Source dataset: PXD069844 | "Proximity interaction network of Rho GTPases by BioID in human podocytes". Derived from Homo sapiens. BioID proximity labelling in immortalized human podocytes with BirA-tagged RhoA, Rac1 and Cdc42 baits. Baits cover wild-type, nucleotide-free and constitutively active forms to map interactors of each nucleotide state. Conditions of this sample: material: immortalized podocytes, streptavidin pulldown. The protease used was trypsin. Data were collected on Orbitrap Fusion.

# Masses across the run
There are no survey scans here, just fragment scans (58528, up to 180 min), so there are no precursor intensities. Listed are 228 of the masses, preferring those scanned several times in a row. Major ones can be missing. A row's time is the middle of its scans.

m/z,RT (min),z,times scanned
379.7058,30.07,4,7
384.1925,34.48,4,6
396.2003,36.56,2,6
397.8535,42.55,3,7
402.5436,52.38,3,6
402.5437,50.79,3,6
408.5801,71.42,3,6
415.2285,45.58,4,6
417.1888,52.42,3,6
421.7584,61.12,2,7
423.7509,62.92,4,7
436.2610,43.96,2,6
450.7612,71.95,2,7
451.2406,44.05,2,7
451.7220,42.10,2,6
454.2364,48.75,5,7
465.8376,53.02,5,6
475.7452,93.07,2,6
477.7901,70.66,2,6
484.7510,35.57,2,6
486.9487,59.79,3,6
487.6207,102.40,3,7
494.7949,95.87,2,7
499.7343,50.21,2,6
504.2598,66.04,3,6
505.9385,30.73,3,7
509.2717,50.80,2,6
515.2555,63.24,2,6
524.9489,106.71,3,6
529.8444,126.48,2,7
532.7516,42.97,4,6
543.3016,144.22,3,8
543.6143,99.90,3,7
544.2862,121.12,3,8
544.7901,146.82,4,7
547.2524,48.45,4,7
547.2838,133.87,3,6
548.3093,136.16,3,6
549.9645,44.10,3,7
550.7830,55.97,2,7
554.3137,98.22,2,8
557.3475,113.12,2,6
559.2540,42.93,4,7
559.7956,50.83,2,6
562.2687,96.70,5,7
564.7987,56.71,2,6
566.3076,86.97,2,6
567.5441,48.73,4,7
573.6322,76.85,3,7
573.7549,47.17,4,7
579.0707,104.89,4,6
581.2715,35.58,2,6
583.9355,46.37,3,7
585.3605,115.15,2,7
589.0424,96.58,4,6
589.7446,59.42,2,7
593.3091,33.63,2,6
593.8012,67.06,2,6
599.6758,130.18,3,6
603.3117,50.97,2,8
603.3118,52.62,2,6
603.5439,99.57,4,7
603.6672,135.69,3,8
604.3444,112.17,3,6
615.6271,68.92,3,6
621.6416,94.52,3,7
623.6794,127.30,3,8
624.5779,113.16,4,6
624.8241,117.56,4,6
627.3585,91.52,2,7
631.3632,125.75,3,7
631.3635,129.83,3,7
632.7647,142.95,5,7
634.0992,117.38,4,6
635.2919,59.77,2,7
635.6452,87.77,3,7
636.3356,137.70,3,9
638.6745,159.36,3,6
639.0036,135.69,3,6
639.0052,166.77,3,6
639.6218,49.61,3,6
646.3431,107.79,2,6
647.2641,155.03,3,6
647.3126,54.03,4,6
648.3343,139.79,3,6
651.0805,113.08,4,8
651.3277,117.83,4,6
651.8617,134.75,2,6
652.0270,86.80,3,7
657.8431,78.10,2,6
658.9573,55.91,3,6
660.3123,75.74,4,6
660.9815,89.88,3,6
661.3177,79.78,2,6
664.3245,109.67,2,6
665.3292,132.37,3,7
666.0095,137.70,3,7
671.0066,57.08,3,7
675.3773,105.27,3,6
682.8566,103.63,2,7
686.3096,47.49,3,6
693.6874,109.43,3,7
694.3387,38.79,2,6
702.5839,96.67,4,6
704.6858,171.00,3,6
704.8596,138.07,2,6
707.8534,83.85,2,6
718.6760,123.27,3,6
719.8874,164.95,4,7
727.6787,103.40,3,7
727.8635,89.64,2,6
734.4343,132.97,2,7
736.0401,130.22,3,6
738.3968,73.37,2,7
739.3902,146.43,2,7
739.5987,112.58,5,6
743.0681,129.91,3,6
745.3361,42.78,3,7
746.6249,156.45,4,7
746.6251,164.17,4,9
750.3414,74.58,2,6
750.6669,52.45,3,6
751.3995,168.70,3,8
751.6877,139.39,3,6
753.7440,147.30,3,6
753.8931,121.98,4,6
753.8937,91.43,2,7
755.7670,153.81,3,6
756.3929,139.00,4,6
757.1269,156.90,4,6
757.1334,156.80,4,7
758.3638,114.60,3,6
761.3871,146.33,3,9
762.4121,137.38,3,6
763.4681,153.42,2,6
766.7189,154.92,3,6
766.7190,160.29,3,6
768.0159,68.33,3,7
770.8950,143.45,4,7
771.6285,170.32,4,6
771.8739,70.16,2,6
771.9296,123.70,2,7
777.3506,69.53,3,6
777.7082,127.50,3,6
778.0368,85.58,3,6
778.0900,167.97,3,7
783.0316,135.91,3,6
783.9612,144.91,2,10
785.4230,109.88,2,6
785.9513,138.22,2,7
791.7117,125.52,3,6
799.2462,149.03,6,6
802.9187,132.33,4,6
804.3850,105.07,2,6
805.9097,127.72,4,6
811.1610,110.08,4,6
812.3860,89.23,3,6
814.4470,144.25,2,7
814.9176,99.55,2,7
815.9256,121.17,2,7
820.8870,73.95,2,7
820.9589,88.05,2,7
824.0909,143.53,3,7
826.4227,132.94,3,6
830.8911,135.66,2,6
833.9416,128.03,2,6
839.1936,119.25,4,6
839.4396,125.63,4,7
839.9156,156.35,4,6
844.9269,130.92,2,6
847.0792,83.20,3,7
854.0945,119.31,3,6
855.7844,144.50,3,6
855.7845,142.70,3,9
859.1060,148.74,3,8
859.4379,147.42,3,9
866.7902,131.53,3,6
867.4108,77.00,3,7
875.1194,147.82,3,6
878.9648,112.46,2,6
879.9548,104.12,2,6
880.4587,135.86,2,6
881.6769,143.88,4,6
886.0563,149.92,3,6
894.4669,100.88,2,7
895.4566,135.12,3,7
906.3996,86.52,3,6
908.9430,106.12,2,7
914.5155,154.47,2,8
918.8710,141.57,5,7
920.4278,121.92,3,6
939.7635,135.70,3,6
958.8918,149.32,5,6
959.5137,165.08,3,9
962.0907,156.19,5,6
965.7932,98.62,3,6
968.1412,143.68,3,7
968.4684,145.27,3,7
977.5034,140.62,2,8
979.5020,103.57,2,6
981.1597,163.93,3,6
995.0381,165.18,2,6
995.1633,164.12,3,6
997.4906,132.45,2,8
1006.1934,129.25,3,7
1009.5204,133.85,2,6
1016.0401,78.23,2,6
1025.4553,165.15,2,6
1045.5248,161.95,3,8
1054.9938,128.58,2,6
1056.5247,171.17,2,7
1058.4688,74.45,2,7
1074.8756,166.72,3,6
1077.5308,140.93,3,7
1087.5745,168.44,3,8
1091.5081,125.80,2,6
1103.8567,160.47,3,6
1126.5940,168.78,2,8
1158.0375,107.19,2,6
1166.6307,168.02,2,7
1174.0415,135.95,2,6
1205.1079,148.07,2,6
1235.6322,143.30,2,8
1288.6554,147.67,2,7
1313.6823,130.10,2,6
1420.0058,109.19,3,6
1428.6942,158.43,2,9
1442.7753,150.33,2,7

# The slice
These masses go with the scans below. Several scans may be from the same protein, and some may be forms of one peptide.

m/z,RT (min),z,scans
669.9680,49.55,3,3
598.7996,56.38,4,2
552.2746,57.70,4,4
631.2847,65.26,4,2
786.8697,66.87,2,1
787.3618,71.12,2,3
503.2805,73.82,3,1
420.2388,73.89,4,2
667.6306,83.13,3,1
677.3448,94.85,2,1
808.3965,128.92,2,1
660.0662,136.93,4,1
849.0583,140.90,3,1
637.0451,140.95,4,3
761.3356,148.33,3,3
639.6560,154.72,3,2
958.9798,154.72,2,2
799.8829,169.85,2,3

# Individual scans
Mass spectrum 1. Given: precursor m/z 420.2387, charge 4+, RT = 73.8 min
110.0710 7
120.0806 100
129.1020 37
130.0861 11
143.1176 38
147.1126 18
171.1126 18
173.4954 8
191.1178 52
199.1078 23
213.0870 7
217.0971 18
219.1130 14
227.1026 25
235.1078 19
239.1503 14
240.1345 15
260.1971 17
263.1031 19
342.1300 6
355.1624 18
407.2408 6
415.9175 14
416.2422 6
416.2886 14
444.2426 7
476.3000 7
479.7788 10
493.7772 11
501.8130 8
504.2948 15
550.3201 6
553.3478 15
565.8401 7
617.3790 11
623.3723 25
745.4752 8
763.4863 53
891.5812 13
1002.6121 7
Fragment ions:
147.1126 → y1 +K
260.1971 → y2 +L
416.2886 → y4 +GV
553.3478 → y5 +H
763.4863 → y7 +PL
891.5812 → y8 +K
623.3723 → y11++ +PEQ
415.9175 → y11+++
171.1126 → b2 +VA
129.1020 → y1-H2O
130.0861 → y1-NH3
1002.6121 → y9-NH3
501.8130 → y9-NH3++
565.8401 → y10-H2O++
143.1176 → a2
191.1178 → int. AF-CO
199.1078 → int. PE-CO
213.0870 → int. DP
219.1130 → int. AF
227.1026 → int. PE
235.1078 → int. FD-CO
263.1031 → int. FD
342.1300 → int. DPE
355.1624 → int. PEQ
407.2408 → int. LHGV
476.3000 → int. KPLH
504.2948 → int. PLHGV
617.3790 → int. PLHGVL
110.0710 → H immonium
120.0806 → F immonium
Interpretation: VAFDPEQKPLHGVLK
How sure: 0.99
From: Ribosomal RNA processing protein 1 homolog B (RRP1B, Q14684)

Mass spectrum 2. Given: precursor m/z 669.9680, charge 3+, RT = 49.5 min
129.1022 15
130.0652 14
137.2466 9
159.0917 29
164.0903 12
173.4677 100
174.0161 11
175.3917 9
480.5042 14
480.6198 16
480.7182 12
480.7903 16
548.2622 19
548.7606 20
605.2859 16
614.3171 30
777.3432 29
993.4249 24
Fragment ions:
605.2859 → y6
777.3432 → y8 +GD
993.4249 → y10 +DT
614.3171 → b6
129.1022 → y1-H2O
159.0917 → W immonium
Interpretation: KTEPSAWSQDTGDANTN(+0.98)GK
How sure: 0.40
Also possible: KTEPSAWSQDTGDAN(+0.98)TNGK 0.15
From: Protein LYRIC (MTDH, Q86UE4), if the peptide is right

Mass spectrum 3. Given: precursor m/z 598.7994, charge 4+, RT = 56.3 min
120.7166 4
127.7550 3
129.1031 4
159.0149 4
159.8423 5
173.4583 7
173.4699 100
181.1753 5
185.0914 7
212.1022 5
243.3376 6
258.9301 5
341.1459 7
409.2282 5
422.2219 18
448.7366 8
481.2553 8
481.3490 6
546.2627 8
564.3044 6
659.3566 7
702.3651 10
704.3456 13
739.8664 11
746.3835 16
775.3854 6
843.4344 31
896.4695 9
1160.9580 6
Fragment ions:
546.2627 → y4
659.3566 → y5 +L
746.3835 → y6 +S
843.4344 → y7 +P
422.2219 → y7++
702.3651 → b5
704.3456 → b13++
739.8664 → b14++ +A
775.3854 → b15++ +A
896.4695 → y8-H2O
448.7366 → y8-H2O++
185.0914 → int. PS
212.1022 → int. NP
341.1459 → int. PEN
Interpretation: K(+58.01)HHLQPENPGPGGAAPSLEQNR
How sure: 0.25
From: Ribosomal RNA processing protein 1 homolog B (RRP1B, Q14684), if the peptide is right

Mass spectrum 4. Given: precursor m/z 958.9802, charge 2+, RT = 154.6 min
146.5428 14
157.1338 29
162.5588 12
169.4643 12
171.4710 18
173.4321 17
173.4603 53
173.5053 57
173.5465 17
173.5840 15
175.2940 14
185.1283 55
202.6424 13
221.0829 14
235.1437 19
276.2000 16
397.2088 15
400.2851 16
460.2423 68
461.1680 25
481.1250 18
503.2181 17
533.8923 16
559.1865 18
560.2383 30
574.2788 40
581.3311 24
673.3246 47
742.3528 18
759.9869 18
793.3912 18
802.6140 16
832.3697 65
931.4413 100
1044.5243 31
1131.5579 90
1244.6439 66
Fragment ions:
460.2423 → y4
574.2788 → y5 +N
832.3697 → y7 +EE
931.4413 → y8 +V
1044.5243 → y9 +I
1131.5579 → y10 +S
1244.6439 → y11 +I
185.1283 → b2 +AI
560.2383 → b5 +VDC(+58.01)
673.3246 → b6 +I
157.1338 → a2
503.2181 → int. DC(+58.01)II
Interpretation: AIVDC(+58.01)IISIVEENPESK
How sure: 0.99
From: Coatomer subunit gamma-2 (COPG2, Q9UBF2)

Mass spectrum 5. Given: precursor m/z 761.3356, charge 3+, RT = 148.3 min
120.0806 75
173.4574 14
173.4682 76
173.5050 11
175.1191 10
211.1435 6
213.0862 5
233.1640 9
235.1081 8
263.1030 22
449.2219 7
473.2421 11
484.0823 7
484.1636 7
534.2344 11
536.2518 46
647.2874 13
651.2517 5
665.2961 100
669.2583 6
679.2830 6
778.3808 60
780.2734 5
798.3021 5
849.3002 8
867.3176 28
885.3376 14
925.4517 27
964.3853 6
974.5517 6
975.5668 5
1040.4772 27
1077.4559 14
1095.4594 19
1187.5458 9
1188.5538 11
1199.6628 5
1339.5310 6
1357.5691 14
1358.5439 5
Fragment ions:
175.1191 → y1 +R
449.2219 → y3 +C(+58.01)L
536.2518 → y4 +S
665.2961 → y5 +E
778.3808 → y6 +I
925.4517 → y7 +F
1040.4772 → y8 +D
1187.5458 → y9 +F
669.2583 → b6
798.3021 → b7 +E
885.3376 → b8 +S
1095.4594 → b10 +PL
1357.5691 → b12 +FD
679.2830 → b12++
647.2874 → y5-H2O
213.0862 → b2-H2O
651.2517 → b6-H2O
780.2734 → b7-H2O
867.3176 → b8-H2O
964.3853 → b9-H2O
1077.4559 → b10-H2O
1339.5310 → b12-H2O
211.1435 → int. PL
235.1081 → int. FD-CO
263.1030 → int. FD
473.2421 → int. PLFD
120.0806 → F immonium
1188.5538 → y9 isotope
Interpretation: ETEDGHESPLFDFIESC(+58.01)LR
How sure: 0.99
From: Coatomer subunit gamma-2 (COPG2, Q9UBF2)

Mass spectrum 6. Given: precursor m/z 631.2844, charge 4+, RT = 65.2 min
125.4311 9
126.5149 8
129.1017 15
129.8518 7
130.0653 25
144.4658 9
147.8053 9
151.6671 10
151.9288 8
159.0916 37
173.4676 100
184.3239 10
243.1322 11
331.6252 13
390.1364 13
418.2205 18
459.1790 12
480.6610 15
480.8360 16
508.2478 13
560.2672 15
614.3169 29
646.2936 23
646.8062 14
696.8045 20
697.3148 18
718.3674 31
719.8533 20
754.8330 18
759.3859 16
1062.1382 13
Fragment ions:
418.2205 → y3 +WGR
718.3674 → y6 +GKD
560.2672 → y10++
646.2936 → y12++ +GD
696.8045 → y13++ +T
614.3169 → b6
508.2478 → b9++ +WSQ
159.0916 → W immonium
Interpretation: KTEPSAWSQDTGDANTN(+0.98)GKDWGR
How sure: 0.80
Also possible: KTEPSAWSQDTGDAN(+0.98)TNGKDWGR 0.10
From: Protein LYRIC (MTDH, Q86UE4)

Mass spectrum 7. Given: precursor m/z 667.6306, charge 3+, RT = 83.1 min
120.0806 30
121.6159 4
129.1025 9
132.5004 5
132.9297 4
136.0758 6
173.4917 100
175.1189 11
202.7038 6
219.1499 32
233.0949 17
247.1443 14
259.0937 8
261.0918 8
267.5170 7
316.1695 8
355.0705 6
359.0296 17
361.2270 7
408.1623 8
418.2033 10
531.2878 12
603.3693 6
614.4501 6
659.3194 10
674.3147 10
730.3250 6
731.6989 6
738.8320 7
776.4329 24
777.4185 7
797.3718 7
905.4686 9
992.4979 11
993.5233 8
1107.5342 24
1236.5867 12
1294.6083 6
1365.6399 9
Fragment ions:
175.1189 → y1 +R
361.2270 → y2 +K(+58.01)
776.4329 → y6
905.4686 → y7 +E
992.4979 → y8 +S
1107.5342 → y9 +D
1236.5867 → y10 +E
1365.6399 → y11 +E
797.3718 → y13++ +VE
247.1443 → b2 +VF
408.1623 → b3 +C(+58.01)
674.3147 → y11-H2O++
738.8320 → y12-H2O++
219.1499 → a2
233.0949 → int. C(+58.01)V-CO
259.0937 → int. EE
261.0918 → int. C(+58.01)V
120.0806 → F immonium
Interpretation: VFC(+58.01)VEEEDSESSLQK(+58.01)R
How sure: 0.75
From: Ribosomal RNA processing protein 1 homolog B (RRP1B, Q14684), if the peptide is right

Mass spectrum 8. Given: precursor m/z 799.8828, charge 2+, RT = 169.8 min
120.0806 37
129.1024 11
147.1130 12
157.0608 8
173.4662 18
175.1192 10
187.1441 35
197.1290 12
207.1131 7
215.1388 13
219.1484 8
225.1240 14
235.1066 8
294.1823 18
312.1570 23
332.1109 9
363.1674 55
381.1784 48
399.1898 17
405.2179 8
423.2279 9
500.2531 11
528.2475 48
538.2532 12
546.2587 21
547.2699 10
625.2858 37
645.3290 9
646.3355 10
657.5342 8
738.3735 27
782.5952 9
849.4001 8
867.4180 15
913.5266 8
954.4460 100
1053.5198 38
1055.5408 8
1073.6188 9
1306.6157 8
Fragment ions:
147.1130 → y1 +K
294.1823 → y2 +F
423.2279 → y3 +E
538.2532 → y4 +D
625.2858 → y5 +S
738.3735 → y6 +I
867.4180 → y7 +E
954.4460 → y8 +S
1053.5198 → y9 +V
225.1240 → b2 +(-17.03)-QI
312.1570 → b3 +S
399.1898 → b4 +S
546.2587 → b5 +F
645.3290 → b6 +V
129.1024 → y1-H2O
405.2179 → y3-H2O
849.4001 → y7-H2O
207.1131 → b2-H2O
381.1784 → b4-H2O
528.2475 → b5-H2O
197.1290 → a2
235.1066 → int. SF
332.1109 → int. SDE
120.0806 → F immonium
Interpretation: (-17.03)-QISSFVSEISDEFK
How sure: 0.99
From: Coatomer subunit gamma-2 (COPG2, Q9UBF2)

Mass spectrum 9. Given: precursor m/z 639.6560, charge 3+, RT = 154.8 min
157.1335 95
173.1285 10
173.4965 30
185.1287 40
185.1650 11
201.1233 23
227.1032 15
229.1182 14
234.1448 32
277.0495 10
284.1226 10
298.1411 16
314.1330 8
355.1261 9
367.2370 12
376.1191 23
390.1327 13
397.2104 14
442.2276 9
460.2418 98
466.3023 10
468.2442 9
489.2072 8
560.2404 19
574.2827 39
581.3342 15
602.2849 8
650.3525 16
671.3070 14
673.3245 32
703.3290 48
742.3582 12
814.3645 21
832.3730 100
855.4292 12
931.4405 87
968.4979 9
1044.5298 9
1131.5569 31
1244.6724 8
The same neutral mass as scan 4, at another charge and at about the same time. Shared peaks include that scan's b5, b6, y4, y5, y7, y8, y9 and y10.
Fragment ions:
234.1448 → y2 +SK
460.2418 → y4 +PE
574.2827 → y5 +N
703.3290 → y6 +E
832.3730 → y7 +E
931.4405 → y8 +V
1044.5298 → y9 +I
1131.5569 → y10 +S
185.1287 → b2 +AI
560.2404 → b5 +VDC(+58.01)
673.3245 → b6 +I
442.2276 → y4-H2O
814.3645 → y7-H2O
855.4292 → b8-H2O
157.1335 → a2
173.1285 → int. IS-CO
201.1233 → int. IS
227.1032 → int. PE
229.1182 → int. VE
277.0495 → int. DC(+58.01)
314.1330 → int. PES
376.1191 → int. VDC(+58.01)
390.1327 → int. DC(+58.01)I
Interpretation: AIVDC(+58.01)IISIVEENPESK
How sure: 0.99
From: Coatomer subunit gamma-2 (COPG2, Q9UBF2)

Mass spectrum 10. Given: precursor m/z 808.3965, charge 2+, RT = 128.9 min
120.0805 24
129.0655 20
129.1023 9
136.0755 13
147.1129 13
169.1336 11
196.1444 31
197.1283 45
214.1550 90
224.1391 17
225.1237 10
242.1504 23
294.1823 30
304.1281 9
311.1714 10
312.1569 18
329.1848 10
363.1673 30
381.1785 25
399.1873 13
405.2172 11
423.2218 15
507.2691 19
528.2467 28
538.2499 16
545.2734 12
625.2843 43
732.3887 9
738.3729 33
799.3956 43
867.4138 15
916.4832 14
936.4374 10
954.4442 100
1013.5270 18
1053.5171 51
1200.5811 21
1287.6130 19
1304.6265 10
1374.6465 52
Relative to scan 8, this peptide measures about 17.03 Da heavier. Shared peaks include scan 8's y2, y3, y4, y5, y6, y7, y8 and y9. Moved by the same mass: scan 8's b2 to 242.1504, b3 to 329.1848.
Fragment ions:
147.1129 → y1 +K
294.1823 → y2 +F
423.2218 → y3 +E
538.2499 → y4 +D
625.2843 → y5 +S
738.3729 → y6 +I
867.4138 → y7 +E
954.4442 → y8 +S
1053.5171 → y9 +V
1200.5811 → y10 +F
1287.6130 → y11 +S
1374.6465 → y12 +S
242.1504 → b2 +QI
329.1848 → b3 +S
129.1023 → y1-H2O
405.2172 → y3-H2O
936.4374 → y8-H2O
224.1391 → b2-H2O
225.1237 → b2-NH3
311.1714 → b3-H2O
312.1569 → b3-NH3
399.1873 → b4-NH3
545.2734 → b5-H2O
214.1550 → a2
799.3956 → prec-H2O++
120.0805 → F immonium
Interpretation: QISSFVSEISDEFK
How sure: 0.99
From: Coatomer subunit gamma-2 (COPG2, Q9UBF2)

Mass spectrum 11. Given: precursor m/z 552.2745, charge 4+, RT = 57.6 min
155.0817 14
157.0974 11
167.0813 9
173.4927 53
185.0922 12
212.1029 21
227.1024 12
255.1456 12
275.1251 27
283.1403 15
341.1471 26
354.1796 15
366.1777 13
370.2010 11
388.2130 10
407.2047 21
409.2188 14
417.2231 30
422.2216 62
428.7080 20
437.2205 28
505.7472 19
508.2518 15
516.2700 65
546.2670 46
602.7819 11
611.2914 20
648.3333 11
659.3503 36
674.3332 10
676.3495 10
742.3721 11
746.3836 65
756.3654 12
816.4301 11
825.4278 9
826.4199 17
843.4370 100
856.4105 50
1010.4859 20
Fragment ions:
417.2231 → y3 +QNR
546.2670 → y4 +E
659.3503 → y5 +L
746.3836 → y6 +S
843.4370 → y7 +P
422.2216 → y7++
275.1251 → b2 +HH
388.2130 → b3 +L
516.2700 → b4 +Q
742.3721 → b6 +PE
856.4105 → b7 +N
428.7080 → b7++
1010.4859 → b9 +PG
505.7472 → b9++
611.2914 → b12++ +PGG
825.4278 → y7-H2O
370.2010 → b3-H2O
602.7819 → b12-NH3++
155.0817 → int. PG
157.0974 → int. PS-CO
167.0813 → int. PS-H2O
185.0922 → int. PS
212.1029 → int. NP
227.1024 → int. PE
283.1403 → int. PGGA
341.1471 → int. PEN
354.1796 → int. PGGAA
366.1777 → int. NPGP
Interpretation: HHLQPENPGPGGAAPSLEQNR
How sure: 0.99
From: Ribosomal RNA processing protein 1 homolog B (RRP1B, Q14684)

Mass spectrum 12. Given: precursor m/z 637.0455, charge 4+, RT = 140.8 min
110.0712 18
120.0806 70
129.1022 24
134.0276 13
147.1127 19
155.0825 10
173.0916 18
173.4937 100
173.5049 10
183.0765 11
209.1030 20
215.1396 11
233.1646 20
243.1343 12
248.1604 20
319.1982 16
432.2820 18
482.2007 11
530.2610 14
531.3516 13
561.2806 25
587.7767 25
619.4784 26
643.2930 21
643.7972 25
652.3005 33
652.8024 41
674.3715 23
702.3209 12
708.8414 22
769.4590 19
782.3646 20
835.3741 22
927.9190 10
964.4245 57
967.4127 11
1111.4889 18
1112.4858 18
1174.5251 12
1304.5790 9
Fragment ions:
147.1127 → y1 +K
248.1604 → y2 +T
319.1982 → y3 +A
432.2820 → y4 +L
531.3516 → y5 +V
769.4590 → y7 +HT
530.2610 → y9++ +C(+58.01)E
587.7767 → y10++ +D
652.3005 → y11++ +E
708.8414 → y12++ +I
782.3646 → y13++ +F
129.1022 → y1-H2O
643.2930 → y11-H2O++
183.0765 → b2-H2O
561.2806 → b6-H2O
674.3715 → b7-H2O
835.3741 → b8-H2O
964.4245 → b9-H2O
1111.4889 → b10-H2O
173.0916 → a2
209.1030 → int. AH
215.1396 → int. IE-CO
243.1343 → int. IE
110.0712 → H immonium
120.0806 → F immonium
643.7972 → y11-H2O++ isotope
652.8024 → y11++ isotope
1112.4858 → b10-H2O isotope
Interpretation: EAGLAHLC(+58.01)EFIEDC(+58.01)EHTVLATK
How sure: 0.99
From: Coatomer subunit gamma-2 (COPG2, Q9UBF2)

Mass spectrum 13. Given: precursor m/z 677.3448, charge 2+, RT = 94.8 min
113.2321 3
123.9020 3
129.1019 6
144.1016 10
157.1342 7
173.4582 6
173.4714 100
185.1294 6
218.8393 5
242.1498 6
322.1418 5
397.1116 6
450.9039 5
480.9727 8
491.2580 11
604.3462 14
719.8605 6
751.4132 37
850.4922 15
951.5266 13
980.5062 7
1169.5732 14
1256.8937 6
Fragment ions:
491.2580 → y5
604.3462 → y6 +I
751.4132 → y7 +F
850.4922 → y8 +V
951.5266 → y9 +T
1169.5732 → y11 +GC(+58.01)
185.1294 → b2 +LA
242.1498 → b3 +G
157.1342 → a2
Interpretation: LAGC(+58.01)TVFITGASR
How sure: 0.99
From: Hydroxysteroid dehydrogenase-like protein 2 (HSDL2, Q6YN16)

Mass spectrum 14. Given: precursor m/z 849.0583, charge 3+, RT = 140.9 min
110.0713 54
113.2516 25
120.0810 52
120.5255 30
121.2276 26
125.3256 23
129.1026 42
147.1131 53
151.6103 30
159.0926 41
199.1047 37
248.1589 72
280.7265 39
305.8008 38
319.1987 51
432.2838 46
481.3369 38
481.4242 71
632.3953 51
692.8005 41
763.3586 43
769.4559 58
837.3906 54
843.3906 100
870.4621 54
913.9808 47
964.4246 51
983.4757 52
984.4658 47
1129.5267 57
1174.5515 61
The same neutral mass as scan 12, in a different charge state and at about the same time. Shared peaks include that scan's y1, y2, y3, y4 and y7.
Fragment ions:
147.1131 → y1 +K
248.1589 → y2 +T
319.1987 → y3 +A
432.2838 → y4 +L
632.3953 → y6 +TV
769.4559 → y7 +H
1174.5515 → y10 +DC(+58.01)E
763.3586 → y19+++
129.1026 → y1-H2O
964.4246 → b9-H2O
843.3906 → prec-NH3+++
110.0713 → H immonium
120.0810 → F immonium
Interpretation: EAGLAHLC(+58.01)EFIEDC(+58.01)EHTVLATK
How sure: 0.90
From: Coatomer subunit gamma-2 (COPG2, Q9UBF2)

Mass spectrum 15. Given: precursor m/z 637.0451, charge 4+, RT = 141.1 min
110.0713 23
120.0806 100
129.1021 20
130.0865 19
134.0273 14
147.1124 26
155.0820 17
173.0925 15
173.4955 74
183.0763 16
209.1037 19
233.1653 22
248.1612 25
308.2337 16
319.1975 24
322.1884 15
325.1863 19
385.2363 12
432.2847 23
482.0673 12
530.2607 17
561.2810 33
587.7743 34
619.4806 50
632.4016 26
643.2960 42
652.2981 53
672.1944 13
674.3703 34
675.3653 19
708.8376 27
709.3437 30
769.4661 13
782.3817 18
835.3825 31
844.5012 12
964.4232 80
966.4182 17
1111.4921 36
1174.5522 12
Same precursor as scan 12 and at about the same time. Shared peaks include scan 12's y3, y4, y7, y9++, y10++, y11++, y12++ and y13++.
Fragment ions:
147.1124 → y1 +K
248.1612 → y2 +T
319.1975 → y3 +A
432.2847 → y4 +L
632.4016 → y6 +TV
769.4661 → y7 +H
385.2363 → y7++
530.2607 → y9++ +C(+58.01)E
1174.5522 → y10 +D
587.7743 → y10++
652.2981 → y11++ +E
708.8376 → y12++ +I
782.3817 → y13++ +F
129.1021 → y1-H2O
130.0865 → y1-NH3
643.2960 → y11-H2O++
183.0763 → b2-H2O
561.2810 → b6-H2O
674.3703 → b7-H2O
835.3825 → b8-H2O
964.4232 → b9-H2O
1111.4921 → b10-H2O
173.0925 → a2
209.1037 → int. AH
322.1884 → int. LAH
110.0713 → H immonium
120.0806 → F immonium
709.3437 → y12++ isotope
Interpretation: EAGLAHLC(+58.01)EFIEDC(+58.01)EHTVLATK
How sure: 0.99
From: Coatomer subunit gamma-2 (COPG2, Q9UBF2)

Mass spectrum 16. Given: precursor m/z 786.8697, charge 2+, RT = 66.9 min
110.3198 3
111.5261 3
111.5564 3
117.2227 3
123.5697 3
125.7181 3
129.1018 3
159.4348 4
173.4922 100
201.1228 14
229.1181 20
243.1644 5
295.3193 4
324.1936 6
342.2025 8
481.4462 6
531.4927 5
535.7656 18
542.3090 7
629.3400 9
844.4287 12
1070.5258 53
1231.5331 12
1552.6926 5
Fragment ions:
542.3090 → y5
629.3400 → y6 +S
844.4287 → y8 +SQ
1070.5258 → y10 +PE
535.7656 → y10++
1231.5331 → y11 +C(+58.01)
229.1181 → b2 +EV
342.2025 → b3 +L
324.1936 → b3-H2O
201.1228 → a2
Interpretation: EVLC(+58.01)PESQSPNGVR
How sure: 0.90
From: Ribosomal RNA processing protein 1 homolog B (RRP1B, Q14684)

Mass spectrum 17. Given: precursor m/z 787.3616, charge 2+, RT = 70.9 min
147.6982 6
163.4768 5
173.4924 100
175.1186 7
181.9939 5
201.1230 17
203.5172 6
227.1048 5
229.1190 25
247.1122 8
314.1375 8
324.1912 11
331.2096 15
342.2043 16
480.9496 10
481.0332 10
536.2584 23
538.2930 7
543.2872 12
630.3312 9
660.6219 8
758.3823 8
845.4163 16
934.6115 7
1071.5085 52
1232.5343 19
Compared with scan 16, the neutral mass is about 0.98 Da heavier. Recurring here: scan 16's b2 and b3. Shifted by that mass, divided by the ion's charge: that scan's y5 to 543.2872, y6 to 630.3312, y8 to 845.4163, y10 to 1071.5085, y10++ to 536.2584.
Fragment ions:
175.1186 → y1 +R
331.2096 → y3 +GV
543.2872 → y5 +PN(+0.98)
630.3312 → y6 +S
758.3823 → y7 +Q
845.4163 → y8 +S
1071.5085 → y10 +PE
536.2584 → y10++
1232.5343 → y11 +C(+58.01)
229.1190 → b2 +EV
342.2043 → b3 +L
324.1912 → b3-H2O
201.1230 → a2
227.1048 → int. PE
314.1375 → int. PES
Interpretation: EVLC(+58.01)PESQSPN(+0.98)GVR
How sure: 0.98
From: Ribosomal RNA processing protein 1 homolog B (RRP1B, Q14684)

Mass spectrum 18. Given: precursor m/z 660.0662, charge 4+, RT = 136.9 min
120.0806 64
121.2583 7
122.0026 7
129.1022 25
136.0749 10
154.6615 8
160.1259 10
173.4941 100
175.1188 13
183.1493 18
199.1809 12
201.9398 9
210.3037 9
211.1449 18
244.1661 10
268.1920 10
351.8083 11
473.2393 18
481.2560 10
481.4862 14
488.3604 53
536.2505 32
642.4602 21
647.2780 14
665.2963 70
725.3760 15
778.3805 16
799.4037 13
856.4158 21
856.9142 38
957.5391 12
Fragment ions:
175.1188 → y1 +R
536.2505 → y4 +SC(+58.01)L
665.2963 → y5 +E
778.3805 → y6 +I
725.3760 → b13++
856.4158 → b15++ +FD
647.2780 → y5-H2O
199.1809 → a2
473.2393 → int. PLFD
120.0806 → F immonium
856.9142 → b15++ isotope
Interpretation: LLKETEDGHESPLFDFIESC(+58.01)LR via the M+1 peak
How sure: 0.90
From: Coatomer subunit gamma-2 (COPG2, Q9UBF2)

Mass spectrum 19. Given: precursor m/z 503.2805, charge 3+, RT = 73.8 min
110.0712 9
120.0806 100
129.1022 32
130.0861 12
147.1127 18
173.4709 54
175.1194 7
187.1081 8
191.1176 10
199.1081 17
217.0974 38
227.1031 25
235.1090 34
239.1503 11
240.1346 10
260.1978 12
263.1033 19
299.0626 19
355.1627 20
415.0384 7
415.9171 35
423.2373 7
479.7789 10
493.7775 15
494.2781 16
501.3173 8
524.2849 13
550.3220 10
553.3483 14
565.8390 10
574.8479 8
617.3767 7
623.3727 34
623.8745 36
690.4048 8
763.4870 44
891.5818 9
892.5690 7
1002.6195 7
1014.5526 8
Relative to scan 1, the neutral mass is about 170.11 Da lighter. The peaks in common include that scan's y1, y2, y5, y7, y8, y11++ and y11+++.
Fragment ions:
147.1127 → y1 +K
260.1978 → y2 +L
553.3483 → y5 +HGV
763.4870 → y7 +PL
891.5818 → y8 +K
574.8479 → y10++ +EQ
623.3727 → y11++ +P
415.9171 → y11+++
263.1033 → b2 +FD
129.1022 → y1-H2O
130.0861 → y1-NH3
1002.6195 → y9-NH3
565.8390 → y10-H2O++
235.1090 → a2
199.1081 → int. PE-CO
227.1031 → int. PE
355.1627 → int. PEQ
617.3767 → int. PLHGVL
110.0712 → H immonium
120.0806 → F immonium
623.8745 → y11++ isotope
Interpretation: FDPEQKPLHGVLK
How sure: 0.99
From: Ribosomal RNA processing protein 1 homolog B (RRP1B, Q14684)

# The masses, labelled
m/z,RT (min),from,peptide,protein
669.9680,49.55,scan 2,KTEPSAWSQDTGDANTN(+0.98)GK (only a guess),"MTDH, if the peptide is right"
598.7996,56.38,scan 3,K(+58.01)HHLQPENPGPGGAAPSLEQNR (only a guess),"RRP1B, if the peptide is right"
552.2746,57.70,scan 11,HHLQPENPGPGGAAPSLEQNR,RRP1B
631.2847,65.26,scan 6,KTEPSAWSQDTGDANTN(+0.98)GKDWGR (site uncertain),MTDH
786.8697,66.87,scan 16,EVLC(+58.01)PESQSPNGVR,RRP1B
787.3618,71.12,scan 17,EVLC(+58.01)PESQSPN(+0.98)GVR,RRP1B
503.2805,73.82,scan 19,FDPEQKPLHGVLK,RRP1B
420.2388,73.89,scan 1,VAFDPEQKPLHGVLK,RRP1B
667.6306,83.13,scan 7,VFC(+58.01)VEEEDSESSLQK(+58.01)R (uncertain),"RRP1B, if the peptide is right"
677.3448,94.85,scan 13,LAGC(+58.01)TVFITGASR,HSDL2
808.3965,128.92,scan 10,QISSFVSEISDEFK,COPG2
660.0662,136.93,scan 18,LLKETEDGHESPLFDFIESC(+58.01)LR via the M+1 peak,COPG2
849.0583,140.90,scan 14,EAGLAHLC(+58.01)EFIEDC(+58.01)EHTVLATK,COPG2
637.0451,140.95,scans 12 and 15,EAGLAHLC(+58.01)EFIEDC(+58.01)EHTVLATK,COPG2
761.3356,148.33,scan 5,ETEDGHESPLFDFIESC(+58.01)LR,COPG2
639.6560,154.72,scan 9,AIVDC(+58.01)IISIVEENPESK,COPG2
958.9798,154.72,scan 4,AIVDC(+58.01)IISIVEENPESK,COPG2
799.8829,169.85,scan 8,(-17.03)-QISSFVSEISDEFK,COPG2

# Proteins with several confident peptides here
- Scans 1, 11, 16, 17 and 19: 4 peptides of Ribosomal RNA processing protein 1 homolog B (RRP1B, Q14684). These scans cover residues 152-165, 407-427 and 713-727 of its 758 residues. Scans 3 and 7 may belong here too.
- Scans 4, 5, 8, 9, 10, 12, 14, 15 and 18: 5 peptides of Coatomer subunit gamma-2 (COPG2, Q9UBF2). These scans cover residues 239-260, 363-376 and 416-454 of its 871 residues.